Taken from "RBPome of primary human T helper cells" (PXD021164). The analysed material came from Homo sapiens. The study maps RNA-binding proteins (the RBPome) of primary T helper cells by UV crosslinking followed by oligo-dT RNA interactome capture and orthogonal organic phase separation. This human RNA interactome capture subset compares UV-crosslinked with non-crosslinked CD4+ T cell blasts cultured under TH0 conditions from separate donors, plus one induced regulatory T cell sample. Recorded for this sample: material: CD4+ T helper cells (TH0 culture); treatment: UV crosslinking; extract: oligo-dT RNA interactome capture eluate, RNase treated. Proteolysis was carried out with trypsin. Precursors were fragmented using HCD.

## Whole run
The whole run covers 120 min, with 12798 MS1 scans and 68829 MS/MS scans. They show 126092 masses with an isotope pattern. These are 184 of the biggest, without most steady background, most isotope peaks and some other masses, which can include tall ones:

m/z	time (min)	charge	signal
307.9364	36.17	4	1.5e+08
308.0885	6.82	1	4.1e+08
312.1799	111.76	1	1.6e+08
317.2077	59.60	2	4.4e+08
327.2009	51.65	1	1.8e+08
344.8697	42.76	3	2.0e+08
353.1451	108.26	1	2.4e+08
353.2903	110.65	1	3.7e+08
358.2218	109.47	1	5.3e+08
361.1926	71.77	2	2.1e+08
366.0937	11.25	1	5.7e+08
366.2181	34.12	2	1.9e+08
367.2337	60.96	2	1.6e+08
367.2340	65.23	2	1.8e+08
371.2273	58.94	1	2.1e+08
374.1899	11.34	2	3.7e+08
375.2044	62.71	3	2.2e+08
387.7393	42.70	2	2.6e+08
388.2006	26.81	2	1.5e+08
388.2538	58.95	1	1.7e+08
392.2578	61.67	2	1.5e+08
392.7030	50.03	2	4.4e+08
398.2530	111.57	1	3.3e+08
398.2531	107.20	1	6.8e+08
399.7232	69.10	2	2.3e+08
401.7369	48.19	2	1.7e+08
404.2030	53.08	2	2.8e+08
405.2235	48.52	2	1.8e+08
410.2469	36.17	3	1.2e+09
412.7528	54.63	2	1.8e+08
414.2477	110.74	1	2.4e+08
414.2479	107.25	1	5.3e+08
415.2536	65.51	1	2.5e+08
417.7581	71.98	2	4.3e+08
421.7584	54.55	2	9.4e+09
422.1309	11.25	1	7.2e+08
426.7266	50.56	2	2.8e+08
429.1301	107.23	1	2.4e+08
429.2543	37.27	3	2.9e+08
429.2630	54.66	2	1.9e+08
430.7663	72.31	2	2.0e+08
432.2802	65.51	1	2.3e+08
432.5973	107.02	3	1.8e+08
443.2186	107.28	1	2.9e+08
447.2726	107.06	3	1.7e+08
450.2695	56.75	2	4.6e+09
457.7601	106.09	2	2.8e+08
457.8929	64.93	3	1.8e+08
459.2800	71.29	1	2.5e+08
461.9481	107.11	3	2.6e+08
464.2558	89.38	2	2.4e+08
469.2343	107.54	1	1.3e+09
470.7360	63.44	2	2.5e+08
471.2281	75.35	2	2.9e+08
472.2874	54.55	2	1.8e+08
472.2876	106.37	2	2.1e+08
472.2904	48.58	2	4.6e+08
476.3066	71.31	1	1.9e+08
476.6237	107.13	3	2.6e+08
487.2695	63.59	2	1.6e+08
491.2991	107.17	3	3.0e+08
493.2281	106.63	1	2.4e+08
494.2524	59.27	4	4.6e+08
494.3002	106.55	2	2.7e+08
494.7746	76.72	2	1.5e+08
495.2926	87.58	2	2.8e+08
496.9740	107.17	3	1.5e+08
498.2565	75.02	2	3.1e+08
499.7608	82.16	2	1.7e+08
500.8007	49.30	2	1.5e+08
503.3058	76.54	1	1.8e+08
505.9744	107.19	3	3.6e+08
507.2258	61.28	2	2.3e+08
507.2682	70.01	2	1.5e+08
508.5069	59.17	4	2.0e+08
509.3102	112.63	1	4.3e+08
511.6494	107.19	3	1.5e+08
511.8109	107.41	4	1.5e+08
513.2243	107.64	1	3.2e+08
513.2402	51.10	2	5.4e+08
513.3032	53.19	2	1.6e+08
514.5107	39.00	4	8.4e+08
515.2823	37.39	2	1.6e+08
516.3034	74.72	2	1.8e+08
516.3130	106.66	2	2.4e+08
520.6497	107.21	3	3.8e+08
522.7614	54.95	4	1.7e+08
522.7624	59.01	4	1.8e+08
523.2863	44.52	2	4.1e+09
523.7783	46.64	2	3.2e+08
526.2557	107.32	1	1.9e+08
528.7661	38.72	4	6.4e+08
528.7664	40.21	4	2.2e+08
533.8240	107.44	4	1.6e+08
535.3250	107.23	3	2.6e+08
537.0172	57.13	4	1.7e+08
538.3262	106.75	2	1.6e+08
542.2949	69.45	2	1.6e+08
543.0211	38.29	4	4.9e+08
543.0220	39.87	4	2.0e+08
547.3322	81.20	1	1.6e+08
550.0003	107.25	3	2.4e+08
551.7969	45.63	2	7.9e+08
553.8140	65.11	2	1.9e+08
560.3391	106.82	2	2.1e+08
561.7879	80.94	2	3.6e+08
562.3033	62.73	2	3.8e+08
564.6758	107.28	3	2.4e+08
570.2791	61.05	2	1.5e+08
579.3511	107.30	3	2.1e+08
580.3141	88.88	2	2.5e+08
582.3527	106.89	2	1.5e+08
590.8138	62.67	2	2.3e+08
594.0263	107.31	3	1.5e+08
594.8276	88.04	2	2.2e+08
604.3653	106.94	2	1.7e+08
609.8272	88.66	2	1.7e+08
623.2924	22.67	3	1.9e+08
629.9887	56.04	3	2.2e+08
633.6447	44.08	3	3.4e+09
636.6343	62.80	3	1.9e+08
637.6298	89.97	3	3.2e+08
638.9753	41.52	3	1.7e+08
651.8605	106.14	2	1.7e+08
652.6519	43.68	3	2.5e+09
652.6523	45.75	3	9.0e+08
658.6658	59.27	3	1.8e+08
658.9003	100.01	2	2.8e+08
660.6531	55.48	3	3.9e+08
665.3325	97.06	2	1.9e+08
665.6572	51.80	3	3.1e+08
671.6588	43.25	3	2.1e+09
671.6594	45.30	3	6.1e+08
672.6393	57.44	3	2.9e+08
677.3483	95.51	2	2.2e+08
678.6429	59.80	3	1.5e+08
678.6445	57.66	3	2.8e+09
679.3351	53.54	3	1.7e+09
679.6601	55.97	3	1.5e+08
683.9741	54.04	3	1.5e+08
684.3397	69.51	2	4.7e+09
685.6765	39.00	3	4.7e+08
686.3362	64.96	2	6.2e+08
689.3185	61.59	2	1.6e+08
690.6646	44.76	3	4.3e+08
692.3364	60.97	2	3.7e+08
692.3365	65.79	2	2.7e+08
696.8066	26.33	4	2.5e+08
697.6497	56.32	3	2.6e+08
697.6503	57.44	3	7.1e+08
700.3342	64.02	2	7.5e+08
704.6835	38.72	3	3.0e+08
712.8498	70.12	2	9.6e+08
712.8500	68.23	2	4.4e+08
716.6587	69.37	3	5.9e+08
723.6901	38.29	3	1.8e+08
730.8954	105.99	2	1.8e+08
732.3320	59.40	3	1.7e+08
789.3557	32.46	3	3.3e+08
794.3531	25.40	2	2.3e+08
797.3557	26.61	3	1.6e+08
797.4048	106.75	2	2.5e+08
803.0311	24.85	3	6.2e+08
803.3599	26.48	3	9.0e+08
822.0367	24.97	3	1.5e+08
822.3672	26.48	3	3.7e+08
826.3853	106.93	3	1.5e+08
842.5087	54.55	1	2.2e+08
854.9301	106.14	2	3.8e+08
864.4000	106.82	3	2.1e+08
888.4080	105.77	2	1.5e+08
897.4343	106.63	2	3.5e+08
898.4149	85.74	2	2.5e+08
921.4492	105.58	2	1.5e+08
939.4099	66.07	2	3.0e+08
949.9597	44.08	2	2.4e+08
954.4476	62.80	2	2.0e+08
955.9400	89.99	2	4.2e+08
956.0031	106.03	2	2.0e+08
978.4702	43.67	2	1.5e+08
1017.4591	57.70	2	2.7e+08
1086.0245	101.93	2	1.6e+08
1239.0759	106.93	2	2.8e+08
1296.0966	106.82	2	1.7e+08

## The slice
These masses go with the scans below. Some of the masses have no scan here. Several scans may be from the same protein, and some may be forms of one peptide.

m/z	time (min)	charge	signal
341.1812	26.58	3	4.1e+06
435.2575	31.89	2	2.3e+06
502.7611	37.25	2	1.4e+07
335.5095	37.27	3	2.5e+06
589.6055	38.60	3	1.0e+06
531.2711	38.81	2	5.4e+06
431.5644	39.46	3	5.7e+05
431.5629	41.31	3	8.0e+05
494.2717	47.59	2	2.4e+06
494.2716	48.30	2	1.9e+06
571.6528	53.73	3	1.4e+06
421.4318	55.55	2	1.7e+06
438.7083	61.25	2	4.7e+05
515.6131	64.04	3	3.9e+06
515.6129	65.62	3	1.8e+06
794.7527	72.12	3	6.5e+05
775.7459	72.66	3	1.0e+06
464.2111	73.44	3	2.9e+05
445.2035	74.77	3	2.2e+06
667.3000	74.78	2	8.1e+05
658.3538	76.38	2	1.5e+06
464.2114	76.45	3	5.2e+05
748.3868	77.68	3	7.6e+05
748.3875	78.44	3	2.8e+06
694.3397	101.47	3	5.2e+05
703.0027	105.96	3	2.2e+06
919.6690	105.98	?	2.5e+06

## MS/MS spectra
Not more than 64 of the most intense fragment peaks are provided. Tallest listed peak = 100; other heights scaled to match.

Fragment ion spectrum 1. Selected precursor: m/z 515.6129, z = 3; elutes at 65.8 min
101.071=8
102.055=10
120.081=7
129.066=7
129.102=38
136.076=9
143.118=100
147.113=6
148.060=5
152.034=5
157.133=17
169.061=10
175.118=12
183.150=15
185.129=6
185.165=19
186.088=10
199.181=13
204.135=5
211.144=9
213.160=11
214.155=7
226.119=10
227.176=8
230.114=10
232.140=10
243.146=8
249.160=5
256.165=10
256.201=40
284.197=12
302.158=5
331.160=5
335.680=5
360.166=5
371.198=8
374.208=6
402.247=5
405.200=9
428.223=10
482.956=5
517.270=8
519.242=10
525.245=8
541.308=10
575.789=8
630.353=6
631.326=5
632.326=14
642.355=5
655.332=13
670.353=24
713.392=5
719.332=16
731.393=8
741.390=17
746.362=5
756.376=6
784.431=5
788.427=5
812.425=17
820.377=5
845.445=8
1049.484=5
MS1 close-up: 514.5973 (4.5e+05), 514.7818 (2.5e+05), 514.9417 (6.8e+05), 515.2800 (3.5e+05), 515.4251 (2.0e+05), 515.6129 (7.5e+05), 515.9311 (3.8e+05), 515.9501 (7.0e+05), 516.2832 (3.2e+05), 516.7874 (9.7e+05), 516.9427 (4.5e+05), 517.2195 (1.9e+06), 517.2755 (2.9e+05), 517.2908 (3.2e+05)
Best candidate: [+57.0215]-ILIVTQTPHYM[+15.9949]R
How sure: 35%
Lower-ranked matches: none close
Source protein: La-related protein 1 (LARP1, Q6PKG0), if the peptide is right
Ions assigned: immonium Q at 101.071, immonium Y at 136.076, a1 at 143.118, y1 at 175.118, a2 at 256.201, b2 at 284.197, int. TQT at 331.160, y5²⁺ at 360.166, y8²⁺ at 525.245, y10²⁺ at 631.326, y5-CH4SO at 655.332, y5 at 719.332, y6-CH4SO at 756.376, y6 at 820.377, y8 at 1049.484

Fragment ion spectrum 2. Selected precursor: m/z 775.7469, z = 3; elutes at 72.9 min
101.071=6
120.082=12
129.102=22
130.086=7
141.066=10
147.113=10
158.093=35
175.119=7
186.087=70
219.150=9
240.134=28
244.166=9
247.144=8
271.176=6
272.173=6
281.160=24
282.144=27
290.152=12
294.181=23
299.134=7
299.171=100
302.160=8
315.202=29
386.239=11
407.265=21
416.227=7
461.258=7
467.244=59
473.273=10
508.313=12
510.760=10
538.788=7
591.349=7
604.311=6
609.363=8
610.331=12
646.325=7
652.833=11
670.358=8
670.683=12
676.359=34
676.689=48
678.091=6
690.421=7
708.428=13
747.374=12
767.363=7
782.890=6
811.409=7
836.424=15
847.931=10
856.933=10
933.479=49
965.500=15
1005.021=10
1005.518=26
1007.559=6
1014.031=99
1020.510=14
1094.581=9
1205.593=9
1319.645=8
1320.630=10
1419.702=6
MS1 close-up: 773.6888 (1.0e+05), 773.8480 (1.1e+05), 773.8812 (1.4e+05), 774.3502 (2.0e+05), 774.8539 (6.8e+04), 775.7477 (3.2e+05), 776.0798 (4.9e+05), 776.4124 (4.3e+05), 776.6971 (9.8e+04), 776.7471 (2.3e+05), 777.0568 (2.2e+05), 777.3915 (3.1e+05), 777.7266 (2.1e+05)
Best candidate: NALPPVLTTVNGQSPPEHSAPAK
How sure: 99%
Lower-ranked matches: none close
Source protein: La-related protein 1 (LARP1, Q6PKG0)
Ions assigned: immonium Q at 101.071, y1-H2O at 129.102, y1-NH3 at 130.086, y1 at 147.113, a2 at 158.093, b2 at 186.087, int. APA at 240.134, a3 at 271.176, b3-H2O at 281.160, b3-NH3 at 282.144, int. PPV at 294.181, b3 at 299.171, y3 at 315.202, y4 at 386.239, int. LPPV at 407.265, y9²⁺ at 467.244, y5 at 473.273, int. PPVLT at 508.313, y10²⁺ at 510.760, int. PPVLTT at 609.363, y6 at 610.331, y20³⁺ at 676.359, y20³⁺+i at 676.689, y8 at 836.424, y9 at 933.479, y19²⁺ at 965.500, y20-H2O²⁺ at 1005.021, y20-NH3²⁺ at 1005.518, y20²⁺ at 1014.031, y10 at 1020.510, y12 at 1205.593, y13 at 1319.645

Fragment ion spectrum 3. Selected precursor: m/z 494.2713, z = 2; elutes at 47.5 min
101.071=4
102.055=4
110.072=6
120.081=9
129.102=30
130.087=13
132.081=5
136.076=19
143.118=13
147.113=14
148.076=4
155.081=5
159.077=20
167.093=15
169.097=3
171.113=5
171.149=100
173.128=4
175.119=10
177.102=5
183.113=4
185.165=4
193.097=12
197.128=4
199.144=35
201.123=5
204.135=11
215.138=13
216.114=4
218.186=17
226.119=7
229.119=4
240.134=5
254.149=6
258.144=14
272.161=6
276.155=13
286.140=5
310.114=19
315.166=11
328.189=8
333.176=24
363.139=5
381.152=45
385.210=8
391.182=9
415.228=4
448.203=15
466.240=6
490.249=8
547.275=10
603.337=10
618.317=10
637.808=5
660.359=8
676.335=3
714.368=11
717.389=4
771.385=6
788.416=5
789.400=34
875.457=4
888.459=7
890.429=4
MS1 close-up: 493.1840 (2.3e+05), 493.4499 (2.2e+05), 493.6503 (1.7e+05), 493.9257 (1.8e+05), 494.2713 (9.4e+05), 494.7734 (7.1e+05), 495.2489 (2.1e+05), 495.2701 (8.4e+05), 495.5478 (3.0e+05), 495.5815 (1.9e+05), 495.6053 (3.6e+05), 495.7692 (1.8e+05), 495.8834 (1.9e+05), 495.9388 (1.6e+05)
Best candidate: VVE[+57.0215]IVDEK
How sure: 30%
Lower-ranked matches: VVEIVDE[+57.0215]K 25%; VVEIVD[+57.0215]EK 20%
Source protein: La-related protein 1 (LARP1, Q6PKG0), if the peptide is right
Ions assigned for the leading candidate: immonium E at 102.055, y1-H2O at 129.102, y1-NH3 at 130.087, y1 at 147.113, a2 at 171.149, b2 at 199.144, y2-H2O at 258.144, y2 at 276.155, int. IVD at 328.189, b3 at 385.210, y3 at 391.182, y4 at 490.249, y5 at 603.337, y6-H2O at 771.385, y6 at 789.400, y7 at 888.459

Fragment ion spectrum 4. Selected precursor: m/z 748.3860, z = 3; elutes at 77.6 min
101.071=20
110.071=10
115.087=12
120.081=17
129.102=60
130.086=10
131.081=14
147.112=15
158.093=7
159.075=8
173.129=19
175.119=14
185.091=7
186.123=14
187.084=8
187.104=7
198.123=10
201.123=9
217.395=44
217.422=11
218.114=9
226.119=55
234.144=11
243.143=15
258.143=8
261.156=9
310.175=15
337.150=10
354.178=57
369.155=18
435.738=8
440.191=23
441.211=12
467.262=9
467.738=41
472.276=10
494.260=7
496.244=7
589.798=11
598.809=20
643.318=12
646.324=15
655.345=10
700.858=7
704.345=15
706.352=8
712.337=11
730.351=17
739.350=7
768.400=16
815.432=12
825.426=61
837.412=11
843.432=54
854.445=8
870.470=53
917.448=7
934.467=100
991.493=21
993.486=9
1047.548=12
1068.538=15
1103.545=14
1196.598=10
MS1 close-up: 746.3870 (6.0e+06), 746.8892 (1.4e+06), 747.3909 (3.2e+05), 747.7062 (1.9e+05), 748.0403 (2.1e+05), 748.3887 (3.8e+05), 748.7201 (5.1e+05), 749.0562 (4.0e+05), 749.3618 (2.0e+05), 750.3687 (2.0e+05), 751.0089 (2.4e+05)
Best candidate: FSH[+57.0215]LTSLPQQLPSQQLM[+15.9949]SK
How sure: 65%
Lower-ranked matches: [+57.0215]-FSHLTSLPQQLPSQQLM[+15.9949]SK 5%
Source protein: La-related protein 1 (LARP1, Q6PKG0), if the peptide is right
Ions assigned for the leading candidate: immonium Q at 101.071, immonium H at 110.071, immonium F at 120.081, y1-H2O at 129.102, y1-NH3 at 130.086, y1 at 147.112, y2 at 234.144, int. PQQ at 354.178, y8-CH4SO²⁺ at 435.738, int. PSQQ at 441.211, int. LPQQ at 467.262, y8²⁺ at 467.738, y4 at 494.260, b10-H2O²⁺ at 589.798, b10²⁺ at 598.809, b5 at 643.318, b11²⁺ at 655.345, y12²⁺ at 700.858, b6-H2O at 712.337, b6 at 730.351, b7-H2O at 825.426, y7 at 837.412, b7 at 843.432, y8-CH4SO at 870.470, y8-NH3 at 917.448, y8 at 934.467, y9 at 1047.548, b9 at 1068.538, b10 at 1196.598

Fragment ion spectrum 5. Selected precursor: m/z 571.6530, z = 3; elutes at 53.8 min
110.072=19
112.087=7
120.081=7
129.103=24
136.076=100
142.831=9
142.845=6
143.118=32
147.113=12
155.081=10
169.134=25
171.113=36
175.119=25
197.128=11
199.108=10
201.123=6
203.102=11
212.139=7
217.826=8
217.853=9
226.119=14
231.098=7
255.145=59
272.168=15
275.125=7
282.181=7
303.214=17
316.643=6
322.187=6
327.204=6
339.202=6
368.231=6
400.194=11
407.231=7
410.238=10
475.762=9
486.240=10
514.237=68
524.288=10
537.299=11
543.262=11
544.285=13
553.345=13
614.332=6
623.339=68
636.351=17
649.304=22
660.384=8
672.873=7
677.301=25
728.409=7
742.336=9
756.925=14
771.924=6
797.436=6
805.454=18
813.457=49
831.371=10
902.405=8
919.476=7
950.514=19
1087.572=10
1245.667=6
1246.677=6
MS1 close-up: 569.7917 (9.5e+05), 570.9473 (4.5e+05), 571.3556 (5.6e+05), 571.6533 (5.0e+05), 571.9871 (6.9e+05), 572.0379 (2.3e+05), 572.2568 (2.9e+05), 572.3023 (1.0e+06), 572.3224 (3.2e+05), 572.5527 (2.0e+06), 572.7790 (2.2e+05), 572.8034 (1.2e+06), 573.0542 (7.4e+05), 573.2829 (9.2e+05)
Best candidate: AVTPVPTKTEEVSNLK
How sure: 90%
Lower-ranked matches: none close
Source protein: La-related protein 1 (LARP1, Q6PKG0)
Ions assigned: y1-H2O at 129.103, a2 at 143.118, y1 at 147.113, b2 at 171.113, y9²⁺ at 524.288, y11-H2O²⁺ at 614.332, y11²⁺ at 623.339, y12²⁺ at 672.873, y14²⁺ at 771.924, y8 at 919.476, y11 at 1245.667, y11+i at 1246.677
Probably co-isolated: RDQNYPGAIAIHHPNVAEKR, 4+, precursor 572.30. Ions: y1 at 175.119, y2 at 303.214, b3 at 400.194, b4 at 514.237, b5 at 677.301, y7 at 813.457, b7 at 831.371, y8 at 950.514, y9 at 1087.572

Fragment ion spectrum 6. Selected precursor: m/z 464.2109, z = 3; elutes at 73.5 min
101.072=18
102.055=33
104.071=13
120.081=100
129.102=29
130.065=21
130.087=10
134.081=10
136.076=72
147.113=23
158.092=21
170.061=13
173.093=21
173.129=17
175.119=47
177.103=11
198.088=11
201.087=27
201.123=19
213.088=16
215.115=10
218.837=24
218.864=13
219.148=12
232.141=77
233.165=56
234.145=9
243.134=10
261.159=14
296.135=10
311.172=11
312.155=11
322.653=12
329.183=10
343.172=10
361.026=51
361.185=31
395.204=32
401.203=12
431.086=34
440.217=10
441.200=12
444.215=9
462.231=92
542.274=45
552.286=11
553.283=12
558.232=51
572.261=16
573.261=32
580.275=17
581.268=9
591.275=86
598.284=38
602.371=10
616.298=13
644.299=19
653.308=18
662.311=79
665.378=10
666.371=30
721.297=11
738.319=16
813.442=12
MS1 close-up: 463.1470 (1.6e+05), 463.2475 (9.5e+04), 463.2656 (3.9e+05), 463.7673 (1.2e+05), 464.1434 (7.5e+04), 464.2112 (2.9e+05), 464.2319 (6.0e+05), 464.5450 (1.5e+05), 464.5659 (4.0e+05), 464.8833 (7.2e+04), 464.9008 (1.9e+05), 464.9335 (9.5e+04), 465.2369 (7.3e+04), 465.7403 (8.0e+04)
Best candidate: TH[+57.0215]FDYQFGYR
How sure: 55%
Lower-ranked matches: [+57.0215]-THFDYQFGYR 20%
Source protein: La-related protein 1 (LARP1, Q6PKG0), if the peptide is right
Ions assigned for the leading candidate: immonium Q at 101.072, immonium F at 120.081, immonium Y at 136.076, y1-NH3 at 158.092, y1 at 175.119, b2 at 296.135, y3 at 395.204, y4 at 542.274, b4 at 558.232, y5-NH3 at 653.308, b5 at 721.297

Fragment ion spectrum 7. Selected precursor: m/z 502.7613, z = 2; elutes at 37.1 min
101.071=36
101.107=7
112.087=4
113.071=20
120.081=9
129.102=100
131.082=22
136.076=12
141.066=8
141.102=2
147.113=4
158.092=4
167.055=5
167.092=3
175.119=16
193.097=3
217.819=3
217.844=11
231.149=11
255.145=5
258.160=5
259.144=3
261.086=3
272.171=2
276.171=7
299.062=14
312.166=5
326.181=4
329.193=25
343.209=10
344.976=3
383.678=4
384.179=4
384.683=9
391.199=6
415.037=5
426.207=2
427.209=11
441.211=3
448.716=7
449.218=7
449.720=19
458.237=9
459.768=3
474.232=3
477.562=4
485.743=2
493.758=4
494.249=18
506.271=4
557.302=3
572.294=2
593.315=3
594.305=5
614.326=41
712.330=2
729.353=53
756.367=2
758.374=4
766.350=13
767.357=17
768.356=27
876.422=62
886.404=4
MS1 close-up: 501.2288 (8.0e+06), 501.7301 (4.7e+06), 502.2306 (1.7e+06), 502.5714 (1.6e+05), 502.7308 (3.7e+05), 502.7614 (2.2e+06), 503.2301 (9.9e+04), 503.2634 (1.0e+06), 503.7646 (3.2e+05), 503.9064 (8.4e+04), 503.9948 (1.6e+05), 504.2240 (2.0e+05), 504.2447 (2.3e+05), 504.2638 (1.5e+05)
Best candidate: KFDGVEGPR
How sure: 99%
Lower-ranked matches: none close
Source protein: La-related protein 1 (LARP1, Q6PKG0)
Ions assigned: a1 at 101.107, immonium R-NH3 at 112.087, immonium F at 120.081, y1-NH3 at 158.092, y1 at 175.119, y2-NH3 at 255.145, b2-H2O at 258.160, b2-NH3 at 259.144, y2 at 272.171, b2 at 276.171, y3-NH3 at 312.166, y3 at 329.193, b3 at 391.199, y4-NH3 at 441.211, y4 at 458.237, parent-H2O²⁺ at 493.758, parent-NH3²⁺ at 494.249, y5 at 557.302, y6 at 614.326, y7-NH3 at 712.330, y7 at 729.353, y8 at 876.422

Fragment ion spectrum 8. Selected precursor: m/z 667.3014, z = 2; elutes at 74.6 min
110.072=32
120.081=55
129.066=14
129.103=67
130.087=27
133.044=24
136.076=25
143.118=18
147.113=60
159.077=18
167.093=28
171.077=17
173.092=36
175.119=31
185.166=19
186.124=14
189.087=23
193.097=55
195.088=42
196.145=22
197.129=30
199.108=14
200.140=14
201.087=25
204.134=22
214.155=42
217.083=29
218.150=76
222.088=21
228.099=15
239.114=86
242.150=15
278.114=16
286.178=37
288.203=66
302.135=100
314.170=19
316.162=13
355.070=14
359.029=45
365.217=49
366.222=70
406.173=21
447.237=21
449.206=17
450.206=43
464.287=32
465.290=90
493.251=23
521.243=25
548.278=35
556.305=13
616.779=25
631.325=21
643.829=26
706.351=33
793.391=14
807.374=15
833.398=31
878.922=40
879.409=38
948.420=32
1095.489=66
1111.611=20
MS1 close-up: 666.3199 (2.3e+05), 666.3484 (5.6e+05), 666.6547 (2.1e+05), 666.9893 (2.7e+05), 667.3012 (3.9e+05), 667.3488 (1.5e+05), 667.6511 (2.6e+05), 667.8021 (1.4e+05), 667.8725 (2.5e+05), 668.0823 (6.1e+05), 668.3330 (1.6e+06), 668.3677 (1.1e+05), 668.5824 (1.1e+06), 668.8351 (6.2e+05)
Best candidate: THFDYQFGYR
How sure: 99%
Lower-ranked matches: none close
Source protein: La-related protein 1 (LARP1, Q6PKG0)
Ions assigned: immonium H at 110.072, immonium F at 120.081, immonium Y at 136.076, y1 at 175.119, b2 at 239.114, y9²⁺ at 616.779, y6 at 833.398, y7 at 948.420, y8 at 1095.489

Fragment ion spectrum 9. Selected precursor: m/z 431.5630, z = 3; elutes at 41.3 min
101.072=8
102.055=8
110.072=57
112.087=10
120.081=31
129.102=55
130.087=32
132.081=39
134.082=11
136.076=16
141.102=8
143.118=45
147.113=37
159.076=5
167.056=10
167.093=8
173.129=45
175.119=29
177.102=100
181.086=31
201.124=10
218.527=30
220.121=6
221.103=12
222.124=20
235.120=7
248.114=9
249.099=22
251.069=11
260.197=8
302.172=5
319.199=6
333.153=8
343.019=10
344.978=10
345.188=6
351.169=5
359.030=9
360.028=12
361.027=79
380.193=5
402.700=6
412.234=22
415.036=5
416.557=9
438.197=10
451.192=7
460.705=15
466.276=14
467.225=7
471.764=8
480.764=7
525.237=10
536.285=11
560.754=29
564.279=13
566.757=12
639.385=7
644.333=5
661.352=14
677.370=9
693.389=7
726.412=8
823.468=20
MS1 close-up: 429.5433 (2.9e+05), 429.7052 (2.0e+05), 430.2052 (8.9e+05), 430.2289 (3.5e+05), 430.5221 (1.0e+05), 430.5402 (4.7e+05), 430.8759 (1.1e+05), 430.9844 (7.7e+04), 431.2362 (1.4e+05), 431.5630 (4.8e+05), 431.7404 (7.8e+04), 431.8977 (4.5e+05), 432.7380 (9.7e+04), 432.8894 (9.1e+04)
Best candidate: [+57.0215]-FQHPSHELLK
How sure: 55%
Lower-ranked matches: FQH[+57.0215]PSHELLK 10%
Source protein: La-related protein 1 (LARP1, Q6PKG0) (or a close relative), if the peptide is right
Ions assigned for the leading candidate: immonium Q at 101.072, immonium E at 102.055, immonium H at 110.072, immonium F at 120.081, y1-H2O at 129.102, y1-NH3 at 130.087, y1 at 147.113, a1 at 177.102, y2 at 260.197, b2 at 333.153, int. HEL at 380.193, y7²⁺ at 412.234, int. PSHE at 451.192, b7²⁺ at 460.705, int. SHEL at 467.225, y8-H2O²⁺ at 471.764, y8²⁺ at 480.764, y9-NH3²⁺ at 536.285, int. PSHEL at 564.279, y5 at 639.385, y6 at 726.412, y7 at 823.468

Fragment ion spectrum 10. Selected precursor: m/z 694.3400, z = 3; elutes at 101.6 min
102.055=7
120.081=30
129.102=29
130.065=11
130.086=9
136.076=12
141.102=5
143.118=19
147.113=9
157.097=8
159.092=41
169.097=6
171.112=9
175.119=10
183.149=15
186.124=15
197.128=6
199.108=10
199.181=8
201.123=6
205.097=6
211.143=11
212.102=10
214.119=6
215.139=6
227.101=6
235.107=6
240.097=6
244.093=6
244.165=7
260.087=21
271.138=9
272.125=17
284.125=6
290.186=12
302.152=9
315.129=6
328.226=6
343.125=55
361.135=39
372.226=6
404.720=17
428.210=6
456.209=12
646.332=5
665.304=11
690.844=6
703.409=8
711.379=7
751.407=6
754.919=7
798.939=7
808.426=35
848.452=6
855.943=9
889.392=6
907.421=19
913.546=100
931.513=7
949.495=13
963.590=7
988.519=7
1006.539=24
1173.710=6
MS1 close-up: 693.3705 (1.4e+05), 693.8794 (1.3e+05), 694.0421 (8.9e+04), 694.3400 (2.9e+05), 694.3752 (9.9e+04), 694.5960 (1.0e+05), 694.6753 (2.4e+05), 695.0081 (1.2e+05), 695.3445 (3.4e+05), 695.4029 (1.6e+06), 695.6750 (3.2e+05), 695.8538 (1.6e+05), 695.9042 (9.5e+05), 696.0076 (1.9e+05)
Best candidate: VGDFGDAINWPTPGEIAH[+57.0215]K
How sure: 30%
Lower-ranked matches: VGDFGDAINWPTPGE[+57.0215]IAHK 10%
Source protein: La-related protein 1 (LARP1, Q6PKG0), if the peptide is right
Ions assigned for the leading candidate: immonium E at 102.055, immonium F at 120.081, a2 at 129.102, y1-NH3 at 130.086, y1 at 147.113, b2 at 157.097, immonium W at 159.092, int. GDA at 244.093, b3 at 272.125, int. PGE at 284.125, y7²⁺ at 404.720, y6 at 711.379, y7 at 808.426, y9-H2O at 988.519, y9 at 1006.539

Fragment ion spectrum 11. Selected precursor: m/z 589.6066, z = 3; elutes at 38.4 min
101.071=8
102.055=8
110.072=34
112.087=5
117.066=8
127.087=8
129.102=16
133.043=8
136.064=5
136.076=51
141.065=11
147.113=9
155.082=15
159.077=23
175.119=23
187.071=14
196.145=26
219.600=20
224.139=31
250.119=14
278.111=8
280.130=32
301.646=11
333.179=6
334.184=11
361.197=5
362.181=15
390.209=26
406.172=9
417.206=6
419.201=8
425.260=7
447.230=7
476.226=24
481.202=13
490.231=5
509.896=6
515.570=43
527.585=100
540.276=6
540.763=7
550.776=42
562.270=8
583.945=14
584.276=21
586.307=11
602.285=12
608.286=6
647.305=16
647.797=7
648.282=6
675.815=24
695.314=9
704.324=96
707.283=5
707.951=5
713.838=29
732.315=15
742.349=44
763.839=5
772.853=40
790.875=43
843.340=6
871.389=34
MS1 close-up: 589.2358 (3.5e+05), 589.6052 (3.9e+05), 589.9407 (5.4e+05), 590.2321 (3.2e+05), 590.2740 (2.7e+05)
Best candidate: GEPGPNDVRGGEPDGSAR
How sure: 99%
Lower-ranked matches: none close
Source protein: La-related protein 1 (LARP1, Q6PKG0)
Ions assigned: immonium E at 102.055, immonium R-NH3 at 112.087, a2 at 159.077, y1 at 175.119, b2 at 187.071, y6²⁺ at 301.646, y4 at 390.209, int. PGPND at 481.202, b10²⁺ at 490.231, y16³⁺ at 527.585, y11²⁺ at 550.776, y6-H2O at 584.276, y6 at 602.285, y12²⁺ at 608.286, y14²⁺ at 713.838, y15²⁺ at 742.349, y16²⁺ at 790.875

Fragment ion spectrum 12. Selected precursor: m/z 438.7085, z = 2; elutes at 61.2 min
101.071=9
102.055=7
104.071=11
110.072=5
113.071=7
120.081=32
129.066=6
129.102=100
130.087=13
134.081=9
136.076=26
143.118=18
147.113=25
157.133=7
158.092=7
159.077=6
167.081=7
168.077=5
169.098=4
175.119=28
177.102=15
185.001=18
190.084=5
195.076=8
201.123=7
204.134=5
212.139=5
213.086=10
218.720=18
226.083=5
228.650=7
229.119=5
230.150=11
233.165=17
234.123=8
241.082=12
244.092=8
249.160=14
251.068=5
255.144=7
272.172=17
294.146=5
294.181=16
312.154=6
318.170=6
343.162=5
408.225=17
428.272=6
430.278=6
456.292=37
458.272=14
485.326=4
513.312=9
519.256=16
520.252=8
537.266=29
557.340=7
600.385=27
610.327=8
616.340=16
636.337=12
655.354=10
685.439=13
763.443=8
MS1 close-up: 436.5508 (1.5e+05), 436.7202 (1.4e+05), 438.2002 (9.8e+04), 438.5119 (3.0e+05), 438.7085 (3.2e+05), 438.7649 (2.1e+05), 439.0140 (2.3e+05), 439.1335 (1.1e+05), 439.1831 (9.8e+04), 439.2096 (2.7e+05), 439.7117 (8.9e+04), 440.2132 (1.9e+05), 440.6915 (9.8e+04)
Best candidate: [-17.0265]-QEVENFK
How sure: 99%
Lower-ranked matches: none close
Source protein: La-related protein 1 (LARP1, Q6PKG0) (or a close relative)
Ions assigned: immonium Q at 101.071, immonium E at 102.055, immonium F at 120.081, y1-H2O at 129.102, y1-NH3 at 130.087, y1 at 147.113, a2 at 213.086, b2 at 241.082, y2 at 294.181, a3 at 312.154, int. VEN at 343.162, y3 at 408.225, y4-H2O at 519.256, y4 at 537.266, y5 at 636.337

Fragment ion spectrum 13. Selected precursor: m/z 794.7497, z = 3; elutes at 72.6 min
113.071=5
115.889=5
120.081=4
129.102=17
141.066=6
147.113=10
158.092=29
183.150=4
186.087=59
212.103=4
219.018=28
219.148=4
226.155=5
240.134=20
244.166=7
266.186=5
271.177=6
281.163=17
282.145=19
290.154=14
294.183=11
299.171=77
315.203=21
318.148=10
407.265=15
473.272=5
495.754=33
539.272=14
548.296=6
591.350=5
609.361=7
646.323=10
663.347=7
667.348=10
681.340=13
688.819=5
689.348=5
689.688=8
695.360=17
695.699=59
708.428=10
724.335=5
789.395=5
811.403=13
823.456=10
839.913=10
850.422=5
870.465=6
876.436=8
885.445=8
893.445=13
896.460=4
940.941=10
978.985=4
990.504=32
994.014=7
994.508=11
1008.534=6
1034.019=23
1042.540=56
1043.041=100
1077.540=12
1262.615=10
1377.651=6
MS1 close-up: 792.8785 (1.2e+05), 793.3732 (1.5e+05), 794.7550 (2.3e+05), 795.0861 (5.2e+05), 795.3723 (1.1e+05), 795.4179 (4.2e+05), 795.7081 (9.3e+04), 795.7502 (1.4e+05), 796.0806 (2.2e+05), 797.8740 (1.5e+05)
Compared with scan 2, this peptide measures about 57.01 Da heavier. Recurring here: scan 2's b2, b3, y1, y3 and y5. Moved by the same mass, divided by the ion's charge: scan 2's y6 to 667.348, y8 to 893.445, y9 to 990.504, y9²⁺ to 495.754, y10 to 1077.540.
Best candidate: NALPPVLTTVNGQSPPEH[+57.0215]SAPAK
How sure: 85%
Lower-ranked matches: none close
Source protein: La-related protein 1 (LARP1, Q6PKG0)
Ions assigned: y1-H2O at 129.102, y1 at 147.113, a2 at 158.092, b2 at 186.087, int. APA at 240.134, a3 at 271.177, b3-H2O at 281.163, b3-NH3 at 282.145, int. PPV at 294.183, b3 at 299.171, y3 at 315.203, int. LPPV at 407.265, y5 at 473.272, y9²⁺ at 495.754, y10²⁺ at 539.272, int. PPVLTT at 609.361, y6 at 667.348, y20³⁺ at 695.360, y8 at 893.445, y9 at 990.504, y19²⁺ at 994.014, y19²⁺+i at 994.508, y20-NH3²⁺ at 1034.019, y20²⁺ at 1042.540, y20²⁺+i at 1043.041, y10 at 1077.540, y12 at 1262.615

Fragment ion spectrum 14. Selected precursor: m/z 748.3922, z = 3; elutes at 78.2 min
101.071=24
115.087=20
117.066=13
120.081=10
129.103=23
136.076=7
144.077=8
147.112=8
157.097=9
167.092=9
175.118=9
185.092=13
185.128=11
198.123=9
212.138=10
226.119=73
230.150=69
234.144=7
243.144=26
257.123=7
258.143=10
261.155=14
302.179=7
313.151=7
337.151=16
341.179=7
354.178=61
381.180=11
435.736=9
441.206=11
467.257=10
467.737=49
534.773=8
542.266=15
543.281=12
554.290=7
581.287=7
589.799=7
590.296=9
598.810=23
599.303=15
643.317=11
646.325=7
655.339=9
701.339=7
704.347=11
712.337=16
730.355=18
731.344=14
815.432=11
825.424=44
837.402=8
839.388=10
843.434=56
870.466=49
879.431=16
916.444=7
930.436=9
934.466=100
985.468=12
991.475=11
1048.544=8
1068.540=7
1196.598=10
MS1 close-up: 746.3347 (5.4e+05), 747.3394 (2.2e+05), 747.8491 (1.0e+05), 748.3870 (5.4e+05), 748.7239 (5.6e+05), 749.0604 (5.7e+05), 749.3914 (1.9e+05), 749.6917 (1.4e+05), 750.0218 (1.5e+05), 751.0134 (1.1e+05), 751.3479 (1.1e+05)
Best candidate: FSH[+57.0215]LTSLPQQLPSQQLM[+15.9949]SK
How sure: 35%
Lower-ranked matches: none close
Source protein: La-related protein 1 (LARP1, Q6PKG0), if the peptide is right
Ions assigned: immonium Q at 101.071, immonium F at 120.081, y1-H2O at 129.103, y1 at 147.112, y2 at 234.144, int. PSQ at 313.151, int. PQQ at 354.178, y3 at 381.180, y8-CH4SO²⁺ at 435.736, int. PSQQ at 441.206, int. LPQQ at 467.257, y8²⁺ at 467.737, b9²⁺ at 534.773, b4 at 542.266, int. PSQQL at 554.290, b10-H2O²⁺ at 589.799, b10-NH3²⁺ at 590.296, b10²⁺ at 598.810, b5 at 643.317, b11²⁺ at 655.339, b6-H2O at 712.337, b6 at 730.355, b7-H2O at 825.424, y7 at 837.402, b7 at 843.434, y8-CH4SO at 870.466, y8-H2O at 916.444, y8 at 934.466, y18²⁺ at 1048.544, b9 at 1068.540, b10 at 1196.598

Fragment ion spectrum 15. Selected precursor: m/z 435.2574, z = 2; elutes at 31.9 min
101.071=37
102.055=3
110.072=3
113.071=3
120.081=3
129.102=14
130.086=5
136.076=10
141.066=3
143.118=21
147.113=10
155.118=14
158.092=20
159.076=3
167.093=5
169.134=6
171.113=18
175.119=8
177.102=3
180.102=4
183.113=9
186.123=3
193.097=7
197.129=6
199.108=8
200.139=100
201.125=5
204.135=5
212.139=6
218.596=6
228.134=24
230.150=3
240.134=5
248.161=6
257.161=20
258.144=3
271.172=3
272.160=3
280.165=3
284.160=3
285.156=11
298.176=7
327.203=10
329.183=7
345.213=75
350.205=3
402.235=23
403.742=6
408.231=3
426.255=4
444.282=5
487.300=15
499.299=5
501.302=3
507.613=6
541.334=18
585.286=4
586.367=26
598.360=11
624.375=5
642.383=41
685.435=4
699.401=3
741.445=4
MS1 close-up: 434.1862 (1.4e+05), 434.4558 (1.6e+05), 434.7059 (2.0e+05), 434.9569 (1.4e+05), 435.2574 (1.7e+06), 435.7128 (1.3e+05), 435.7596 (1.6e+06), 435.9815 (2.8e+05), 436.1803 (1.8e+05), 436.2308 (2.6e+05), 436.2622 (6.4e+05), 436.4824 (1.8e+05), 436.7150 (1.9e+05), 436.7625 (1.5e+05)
Best candidate: [+57.0215]-AVTPVPTK
How sure: 70%
Lower-ranked matches: none close
Source protein: La-related protein 1 (LARP1, Q6PKG0), if the peptide is right
Ions assigned: a1 at 101.071, y1-H2O at 129.102, y1-NH3 at 130.086, y1 at 147.113, int. PV-CO at 169.134, int. TP-CO at 171.113, int. VT-H2O at 183.113, int. PV at 197.129, int. TP at 199.108, a2 at 200.139, int. VT at 201.125, b2 at 228.134, y2-H2O at 230.150, y2 at 248.161, y5²⁺ at 271.172, int. VTP-H2O at 280.165, int. VTP at 298.176, y3-H2O at 327.203, b3 at 329.183, y3 at 345.213, parent-H2O²⁺ at 426.255, y4 at 444.282, y5 at 541.334, y6-H2O at 624.375, y6 at 642.383, y7 at 741.445

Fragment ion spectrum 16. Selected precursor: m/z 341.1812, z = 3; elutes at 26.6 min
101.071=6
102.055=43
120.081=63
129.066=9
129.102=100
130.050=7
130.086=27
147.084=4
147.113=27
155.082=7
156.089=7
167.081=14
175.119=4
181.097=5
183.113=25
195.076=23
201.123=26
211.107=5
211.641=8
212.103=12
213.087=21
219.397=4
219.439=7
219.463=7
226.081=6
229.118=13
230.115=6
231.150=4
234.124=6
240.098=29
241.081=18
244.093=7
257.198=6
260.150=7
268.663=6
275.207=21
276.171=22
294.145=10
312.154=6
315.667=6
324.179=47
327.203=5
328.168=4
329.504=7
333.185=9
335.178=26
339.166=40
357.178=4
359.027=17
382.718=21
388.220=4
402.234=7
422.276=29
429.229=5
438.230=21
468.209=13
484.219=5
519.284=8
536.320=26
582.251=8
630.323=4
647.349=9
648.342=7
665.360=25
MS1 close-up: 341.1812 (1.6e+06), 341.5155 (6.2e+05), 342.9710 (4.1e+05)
Best candidate: QEVENFKK
How sure: 99%
Lower-ranked matches: none close
Source protein: La-related protein 1 (LARP1, Q6PKG0) (or a close relative)
Ions assigned: a1 at 101.071, immonium E at 102.055, immonium F at 120.081, y1-H2O at 129.102, y1-NH3 at 130.086, y1 at 147.113, int. EV-CO at 201.123, int. EV-H2O at 211.107, y3²⁺ at 211.641, int. EN-H2O at 226.081, int. EV at 229.118, a2 at 230.115, b2-H2O at 240.098, b2-NH3 at 241.081, int. EN at 244.093, y2-H2O at 257.198, y4-NH3²⁺ at 260.150, y4²⁺ at 268.663, y2 at 275.207, int. FK at 276.171, y5-H2O²⁺ at 324.179, y5²⁺ at 333.185, parent-H2O³⁺ at 335.178, b3-H2O at 339.166, b3 at 357.178, y6²⁺ at 382.718, y3 at 422.276, y7-H2O²⁺ at 438.230, b4-H2O at 468.209, y4 at 536.320, b5-H2O at 582.251, y5-H2O at 647.349, y5-NH3 at 648.342, y5 at 665.360

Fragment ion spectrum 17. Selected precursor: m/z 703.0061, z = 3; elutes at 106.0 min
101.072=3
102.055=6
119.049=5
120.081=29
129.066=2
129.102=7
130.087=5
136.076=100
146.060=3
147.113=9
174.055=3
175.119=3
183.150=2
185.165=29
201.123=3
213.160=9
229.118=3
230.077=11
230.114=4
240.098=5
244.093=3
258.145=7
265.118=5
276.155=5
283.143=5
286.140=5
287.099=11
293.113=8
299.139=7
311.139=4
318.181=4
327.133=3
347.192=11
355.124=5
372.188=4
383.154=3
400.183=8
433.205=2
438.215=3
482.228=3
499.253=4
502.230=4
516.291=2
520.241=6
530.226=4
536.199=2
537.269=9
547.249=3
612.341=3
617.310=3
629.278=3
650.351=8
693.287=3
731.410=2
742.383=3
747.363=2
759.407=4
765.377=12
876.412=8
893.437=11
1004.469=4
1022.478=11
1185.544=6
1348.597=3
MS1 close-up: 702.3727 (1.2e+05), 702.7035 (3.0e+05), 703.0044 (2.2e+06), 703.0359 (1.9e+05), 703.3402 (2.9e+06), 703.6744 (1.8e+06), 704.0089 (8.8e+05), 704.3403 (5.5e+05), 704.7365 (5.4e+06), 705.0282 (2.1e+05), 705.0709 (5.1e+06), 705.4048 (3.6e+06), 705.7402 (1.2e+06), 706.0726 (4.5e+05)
Best candidate: VINDGLFYYEQDLW[+3.9949]AEK
How sure: 90%
Lower-ranked matches: none close
Source protein: La-related protein 1 (LARP1, Q6PKG0)
Ions assigned: immonium Q at 101.072, immonium E at 102.055, immonium F at 120.081, y1-H2O at 129.102, y1-NH3 at 130.087, immonium Y at 136.076, y1 at 147.113, a2 at 185.165, int. DL-CO at 201.123, b2 at 213.160, int. DL at 229.118, int. ND at 230.077, int. QD at 244.093, y2-H2O at 258.145, int. YE-CO at 265.118, y2 at 276.155, int. FY-CO at 283.143, int. DGL at 286.140, int. NDG at 287.099, int. YE at 293.113, int. YY-CO at 299.139, int. FY at 311.139, int. GLF at 318.181, int. YY at 327.133, y3 at 347.192, int. INDG at 400.183, int. DGLF at 433.205, y7-H2O²⁺ at 438.215, b5-NH3 at 482.228, b5 at 499.253, y4-NH3 at 520.241, int. YEQD at 536.199, y4 at 537.269, int. QDLW[+3.9949] at 547.249, b6 at 612.341, y5 at 650.351, a7 at 731.410, b7-NH3 at 742.383, y6-H2O at 747.363, b7 at 759.407, y6 at 765.377, y7-NH3 at 876.412, y7 at 893.437, y16²⁺ at 1004.469, y8 at 1022.478, y9 at 1185.544, y10 at 1348.597

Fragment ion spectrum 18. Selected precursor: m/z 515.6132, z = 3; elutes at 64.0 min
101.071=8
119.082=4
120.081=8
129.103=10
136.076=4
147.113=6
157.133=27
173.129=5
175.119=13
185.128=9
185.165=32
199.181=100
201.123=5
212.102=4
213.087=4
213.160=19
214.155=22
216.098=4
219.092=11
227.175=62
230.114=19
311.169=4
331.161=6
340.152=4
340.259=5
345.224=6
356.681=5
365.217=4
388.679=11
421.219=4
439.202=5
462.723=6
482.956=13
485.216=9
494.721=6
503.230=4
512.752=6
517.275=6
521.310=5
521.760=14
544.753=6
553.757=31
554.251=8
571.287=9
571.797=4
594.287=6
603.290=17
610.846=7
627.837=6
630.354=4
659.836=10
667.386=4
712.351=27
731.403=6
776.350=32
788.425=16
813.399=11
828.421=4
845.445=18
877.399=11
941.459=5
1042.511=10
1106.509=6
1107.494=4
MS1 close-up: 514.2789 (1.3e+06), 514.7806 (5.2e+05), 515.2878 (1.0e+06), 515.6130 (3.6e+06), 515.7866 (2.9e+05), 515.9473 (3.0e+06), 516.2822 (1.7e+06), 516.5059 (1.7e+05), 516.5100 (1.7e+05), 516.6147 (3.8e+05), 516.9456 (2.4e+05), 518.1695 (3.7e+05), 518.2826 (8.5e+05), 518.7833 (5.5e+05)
Best candidate: ILIVTQTPH[+57.0215]YM[+15.9949]R
How sure: 90%
Lower-ranked matches: none close
Source protein: La-related protein 1 (LARP1, Q6PKG0)
Ions assigned: immonium Q at 101.071, immonium Y at 136.076, int. VT-CO at 173.129, y1 at 175.119, int. IV-CO at 185.165, a2 at 199.181, int. VT at 201.123, int. TQ-H2O at 212.102, int. IV at 213.160, b2 at 227.175, int. TQ at 230.114, int. TQT at 331.161, y4²⁺ at 340.152, b3 at 340.259, y5-CH4SO²⁺ at 356.681, y5²⁺ at 388.679, y3-CH4SO at 421.219, y6²⁺ at 439.202, y3 at 485.216, y7-NH3²⁺ at 494.721, y7²⁺ at 503.230, y8-CH4SO²⁺ at 521.760, y8-H2O²⁺ at 544.753, y8²⁺ at 553.757, y9-CH4SO²⁺ at 571.287, y9-H2O²⁺ at 594.287, y9²⁺ at 603.290, y10-CH4SO²⁺ at 627.837, y10²⁺ at 659.836, y5-CH4SO at 712.351, y5 at 776.350, y6-CH4SO at 813.399, y6 at 877.399, y7-CH4SO at 941.459, y8-CH4SO at 1042.511, y8 at 1106.509

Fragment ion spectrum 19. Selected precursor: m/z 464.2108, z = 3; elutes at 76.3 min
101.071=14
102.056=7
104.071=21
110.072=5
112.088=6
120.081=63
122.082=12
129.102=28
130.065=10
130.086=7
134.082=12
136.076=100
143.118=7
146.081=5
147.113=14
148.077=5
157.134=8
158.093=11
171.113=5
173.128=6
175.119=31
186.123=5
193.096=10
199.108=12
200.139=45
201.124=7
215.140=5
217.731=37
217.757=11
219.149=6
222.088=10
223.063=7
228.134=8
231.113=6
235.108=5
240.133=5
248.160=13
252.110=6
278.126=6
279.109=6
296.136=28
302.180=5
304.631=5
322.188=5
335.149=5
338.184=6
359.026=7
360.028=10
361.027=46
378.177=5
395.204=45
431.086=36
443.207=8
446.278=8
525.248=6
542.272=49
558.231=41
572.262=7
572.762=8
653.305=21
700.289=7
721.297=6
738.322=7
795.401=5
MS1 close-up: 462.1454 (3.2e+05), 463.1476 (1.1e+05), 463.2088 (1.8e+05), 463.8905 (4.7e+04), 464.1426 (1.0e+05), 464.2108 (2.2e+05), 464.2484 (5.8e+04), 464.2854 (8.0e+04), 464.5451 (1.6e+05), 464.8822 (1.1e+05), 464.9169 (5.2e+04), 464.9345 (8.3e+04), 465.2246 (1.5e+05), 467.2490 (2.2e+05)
Best candidate: TH[+57.0215]FDYQFGYR
How sure: 55%
Lower-ranked matches: [+57.0215]-THFDYQFGYR 15%
Source protein: La-related protein 1 (LARP1, Q6PKG0), if the peptide is right
Ions assigned for the leading candidate: immonium Q at 101.071, immonium H at 110.072, immonium R-NH3 at 112.088, immonium F at 120.081, immonium Y at 136.076, y1-NH3 at 158.093, y1 at 175.119, b2-H2O at 278.126, b2 at 296.136, y2 at 338.184, y3-NH3 at 378.177, y3 at 395.204, b3 at 443.207, y4-NH3 at 525.248, y4 at 542.272, b4 at 558.231, y5-NH3 at 653.305, b5 at 721.297

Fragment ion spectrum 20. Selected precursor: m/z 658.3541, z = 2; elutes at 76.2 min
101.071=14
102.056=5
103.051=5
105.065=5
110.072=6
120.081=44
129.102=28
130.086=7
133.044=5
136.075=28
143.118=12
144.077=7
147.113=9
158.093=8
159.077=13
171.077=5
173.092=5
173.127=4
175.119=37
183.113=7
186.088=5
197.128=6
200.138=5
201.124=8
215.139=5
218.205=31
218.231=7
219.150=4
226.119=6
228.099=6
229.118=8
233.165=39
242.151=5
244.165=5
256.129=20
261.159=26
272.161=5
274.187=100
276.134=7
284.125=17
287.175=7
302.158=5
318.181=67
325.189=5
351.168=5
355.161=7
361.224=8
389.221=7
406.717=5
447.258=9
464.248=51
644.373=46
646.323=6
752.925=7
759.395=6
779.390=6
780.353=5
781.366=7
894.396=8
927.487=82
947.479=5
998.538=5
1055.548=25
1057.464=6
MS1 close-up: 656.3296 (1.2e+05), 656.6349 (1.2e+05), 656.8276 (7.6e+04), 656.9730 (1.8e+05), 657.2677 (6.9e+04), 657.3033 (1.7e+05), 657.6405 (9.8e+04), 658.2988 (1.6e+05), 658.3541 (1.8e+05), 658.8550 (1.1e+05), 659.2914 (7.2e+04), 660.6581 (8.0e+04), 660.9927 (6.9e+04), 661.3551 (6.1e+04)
Best candidate: LFGAPE[+57.0215]PSTIAR
How sure: 40%
Lower-ranked matches: none close
Source protein: La-related protein 1 (LARP1, Q6PKG0), if the peptide is right
Ions assigned: immonium F at 120.081, y1-NH3 at 158.093, y1 at 175.119, int. TI-H2O at 197.128, int. TI at 215.139, int. GAP at 226.119, a2 at 233.165, int. PE[+57.0215]-CO at 256.129, b2 at 261.159, int. FGA at 276.134, int. PE[+57.0215] at 284.125, b3 at 318.181, int. APE[+57.0215] at 355.161, a4 at 361.224, b4 at 389.221, y7-H2O²⁺ at 406.717, y8²⁺ at 464.248, y6 at 644.373, y8 at 927.487, y10 at 1055.548

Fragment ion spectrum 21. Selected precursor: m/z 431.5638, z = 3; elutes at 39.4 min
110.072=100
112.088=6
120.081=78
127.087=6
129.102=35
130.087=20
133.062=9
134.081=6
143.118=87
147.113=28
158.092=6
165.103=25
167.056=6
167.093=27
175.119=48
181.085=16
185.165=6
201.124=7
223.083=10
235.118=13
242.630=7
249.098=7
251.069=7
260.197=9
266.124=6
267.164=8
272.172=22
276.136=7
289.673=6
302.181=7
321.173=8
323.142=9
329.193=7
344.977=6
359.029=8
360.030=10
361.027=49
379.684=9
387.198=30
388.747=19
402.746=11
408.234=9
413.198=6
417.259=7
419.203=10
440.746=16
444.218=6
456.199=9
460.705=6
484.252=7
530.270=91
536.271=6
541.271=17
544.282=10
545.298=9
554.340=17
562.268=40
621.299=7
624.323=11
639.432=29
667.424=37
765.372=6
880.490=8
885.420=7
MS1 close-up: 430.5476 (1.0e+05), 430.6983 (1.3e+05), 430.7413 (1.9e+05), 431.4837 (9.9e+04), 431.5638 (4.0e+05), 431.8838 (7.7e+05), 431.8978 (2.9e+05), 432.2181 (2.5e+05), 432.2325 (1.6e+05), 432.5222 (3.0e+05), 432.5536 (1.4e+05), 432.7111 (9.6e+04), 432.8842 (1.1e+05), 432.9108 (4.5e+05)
Best candidate: FQHPSH[+57.0215]ELLK
How sure: 45%
Lower-ranked matches: FQHPSHE[+57.0215]LLK 15%
Source protein: La-related protein 1 (LARP1, Q6PKG0) (or a close relative), if the peptide is right
Ions assigned for the leading candidate: immonium H at 110.072, immonium F at 120.081, y1-H2O at 129.102, y1-NH3 at 130.087, y1 at 147.113, y2 at 260.197, b2 at 276.136, b3 at 413.198, y7²⁺ at 440.746, b7²⁺ at 460.705, int. PSH[+57.0215]EL at 621.299, y7 at 880.490

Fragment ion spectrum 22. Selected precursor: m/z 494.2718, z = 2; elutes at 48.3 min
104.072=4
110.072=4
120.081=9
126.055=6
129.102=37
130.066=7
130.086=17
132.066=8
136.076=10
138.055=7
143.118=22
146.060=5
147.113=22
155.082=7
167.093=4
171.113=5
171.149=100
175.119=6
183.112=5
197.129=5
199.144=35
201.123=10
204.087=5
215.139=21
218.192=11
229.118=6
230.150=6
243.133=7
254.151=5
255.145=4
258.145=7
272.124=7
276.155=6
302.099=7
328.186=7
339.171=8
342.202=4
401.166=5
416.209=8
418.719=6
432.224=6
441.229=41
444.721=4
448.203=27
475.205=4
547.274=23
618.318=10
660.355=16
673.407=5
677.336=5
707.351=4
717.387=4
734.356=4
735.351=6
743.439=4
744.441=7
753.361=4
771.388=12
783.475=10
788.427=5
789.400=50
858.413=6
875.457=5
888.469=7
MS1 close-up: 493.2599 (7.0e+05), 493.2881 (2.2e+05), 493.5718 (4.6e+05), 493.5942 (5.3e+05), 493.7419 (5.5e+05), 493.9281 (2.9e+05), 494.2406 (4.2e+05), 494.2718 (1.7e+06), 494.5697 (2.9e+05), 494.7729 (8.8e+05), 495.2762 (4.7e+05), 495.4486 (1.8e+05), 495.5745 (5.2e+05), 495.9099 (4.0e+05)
Best candidate: VVEIVD[+57.0215]EK
How sure: 75%
Lower-ranked matches: none close
Source protein: La-related protein 1 (LARP1, Q6PKG0), if the peptide is right
Ions assigned: y1-H2O at 129.102, y1-NH3 at 130.086, y1 at 147.113, a2 at 171.149, b2 at 199.144, int. VE-CO at 201.123, int. EI-CO at 215.139, int. VE at 229.118, int. EI at 243.133, y2-H2O at 258.145, int. VD[+57.0215] at 272.124, y2 at 276.155, int. D[+57.0215]E at 302.099, b3 at 328.186, int. VEI at 342.202, int. VD[+57.0215]E at 401.166, y3 at 448.203, y4 at 547.274, y5 at 660.355, y6-H2O at 771.388, y6 at 789.400, y7 at 888.469

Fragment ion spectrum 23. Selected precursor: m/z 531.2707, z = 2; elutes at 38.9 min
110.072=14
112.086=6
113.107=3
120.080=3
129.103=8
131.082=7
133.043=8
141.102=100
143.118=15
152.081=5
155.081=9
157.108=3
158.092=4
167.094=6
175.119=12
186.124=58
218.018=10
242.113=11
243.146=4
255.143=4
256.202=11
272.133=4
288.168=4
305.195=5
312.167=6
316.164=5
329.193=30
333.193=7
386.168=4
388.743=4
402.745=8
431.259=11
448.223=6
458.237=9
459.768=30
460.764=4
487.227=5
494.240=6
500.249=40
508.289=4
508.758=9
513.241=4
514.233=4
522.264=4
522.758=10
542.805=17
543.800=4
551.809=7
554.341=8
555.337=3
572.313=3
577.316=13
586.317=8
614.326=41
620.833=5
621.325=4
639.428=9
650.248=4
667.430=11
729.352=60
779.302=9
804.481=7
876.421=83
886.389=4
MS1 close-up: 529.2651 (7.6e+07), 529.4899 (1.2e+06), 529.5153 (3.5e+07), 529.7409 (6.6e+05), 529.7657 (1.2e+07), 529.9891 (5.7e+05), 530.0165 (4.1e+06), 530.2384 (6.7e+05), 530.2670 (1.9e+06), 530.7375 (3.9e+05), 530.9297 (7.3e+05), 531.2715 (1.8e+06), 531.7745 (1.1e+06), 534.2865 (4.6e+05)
Against scan 7, this peptide measures about 57.02 Da heavier. The peaks in common include that scan's y1, y3, y4, y6, y7 and y8. Shifted by that mass: scan 7's b2 to 333.193, b3 to 448.223.
Best candidate: [+57.0215]-KFDGVEGPR
How sure: 85%
Lower-ranked matches: K[+57.0215]FDGVEGPR 5%
Source protein: La-related protein 1 (LARP1, Q6PKG0)
Ions assigned for the leading candidate: immonium R-NH3 at 112.086, immonium F at 120.080, int. GP at 155.081, y1-H2O at 157.108, y1-NH3 at 158.092, y1 at 175.119, b1 at 186.124, y2-NH3 at 255.143, a2 at 305.195, y3-NH3 at 312.167, b2-NH3 at 316.164, y3 at 329.193, b2 at 333.193, b3 at 448.223, y4 at 458.237, b4-H2O at 487.227, parent-H2O²⁺ at 522.264, parent-NH3²⁺ at 522.758, y6 at 614.326, y7 at 729.352, y8 at 876.421

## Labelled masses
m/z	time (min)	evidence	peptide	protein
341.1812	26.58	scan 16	QEVENFKK	LARP1 (or a close relative)
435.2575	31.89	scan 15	[+57.0215]-AVTPVPTK (uncertain)	LARP1, if the peptide is right
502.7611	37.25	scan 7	KFDGVEGPR	LARP1
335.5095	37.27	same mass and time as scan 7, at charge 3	KFDGVEGPR	LARP1
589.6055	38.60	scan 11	GEPGPNDVRGGEPDGSAR	LARP1
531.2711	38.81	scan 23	[+57.0215]-KFDGVEGPR (site uncertain)	LARP1
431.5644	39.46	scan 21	FQHPSH[+57.0215]ELLK (only a guess)	LARP1 (or a close relative), if the peptide is right
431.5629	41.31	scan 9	[+57.0215]-FQHPSHELLK (uncertain)	LARP1 (or a close relative), if the peptide is right
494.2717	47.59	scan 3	VVE[+57.0215]IVDEK (only a guess)	LARP1, if the peptide is right
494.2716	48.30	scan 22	VVEIVD[+57.0215]EK (uncertain)	LARP1, if the peptide is right
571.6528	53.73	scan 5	AVTPVPTKTEEVSNLK	LARP1
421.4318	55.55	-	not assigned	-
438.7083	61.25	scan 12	[-17.0265]-QEVENFK	LARP1 (or a close relative)
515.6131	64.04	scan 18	ILIVTQTPH[+57.0215]YM[+15.9949]R	LARP1
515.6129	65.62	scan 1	[+57.0215]-ILIVTQTPHYM[+15.9949]R (only a guess)	LARP1, if the peptide is right
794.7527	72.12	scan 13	NALPPVLTTVNGQSPPEH[+57.0215]SAPAK	LARP1
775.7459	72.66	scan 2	NALPPVLTTVNGQSPPEHSAPAK	LARP1
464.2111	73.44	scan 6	TH[+57.0215]FDYQFGYR (uncertain)	LARP1, if the peptide is right
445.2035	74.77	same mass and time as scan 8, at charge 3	THFDYQFGYR	LARP1
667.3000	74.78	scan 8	THFDYQFGYR	LARP1
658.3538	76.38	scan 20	LFGAPE[+57.0215]PSTIAR (only a guess)	LARP1, if the peptide is right
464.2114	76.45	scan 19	TH[+57.0215]FDYQFGYR (uncertain)	LARP1, if the peptide is right
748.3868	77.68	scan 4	FSH[+57.0215]LTSLPQQLPSQQLM[+15.9949]SK (uncertain)	LARP1, if the peptide is right
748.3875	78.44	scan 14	FSH[+57.0215]LTSLPQQLPSQQLM[+15.9949]SK (only a guess)	LARP1, if the peptide is right
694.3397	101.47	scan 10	VGDFGDAINWPTPGEIAH[+57.0215]K (only a guess)	LARP1, if the peptide is right
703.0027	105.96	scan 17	VINDGLFYYEQDLW[+3.9949]AEK	LARP1
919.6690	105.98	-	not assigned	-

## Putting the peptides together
- Scans 2, 5, 7, 8, 11, 12, 13, 16, 17, 18 and 23: 9 peptides of La-related protein 1 (LARP1, Q6PKG0). These scans cover residues 37-54, 130-152, 357-375, 524-539, 643-654, 678-694 and 704-711 of its 1096 residues. 2 of the peptides could also come from a close relative. Scans 1, 3, 4, 6, 9, 10, 14, 15, 19, 20, 21 and 22 may belong here too.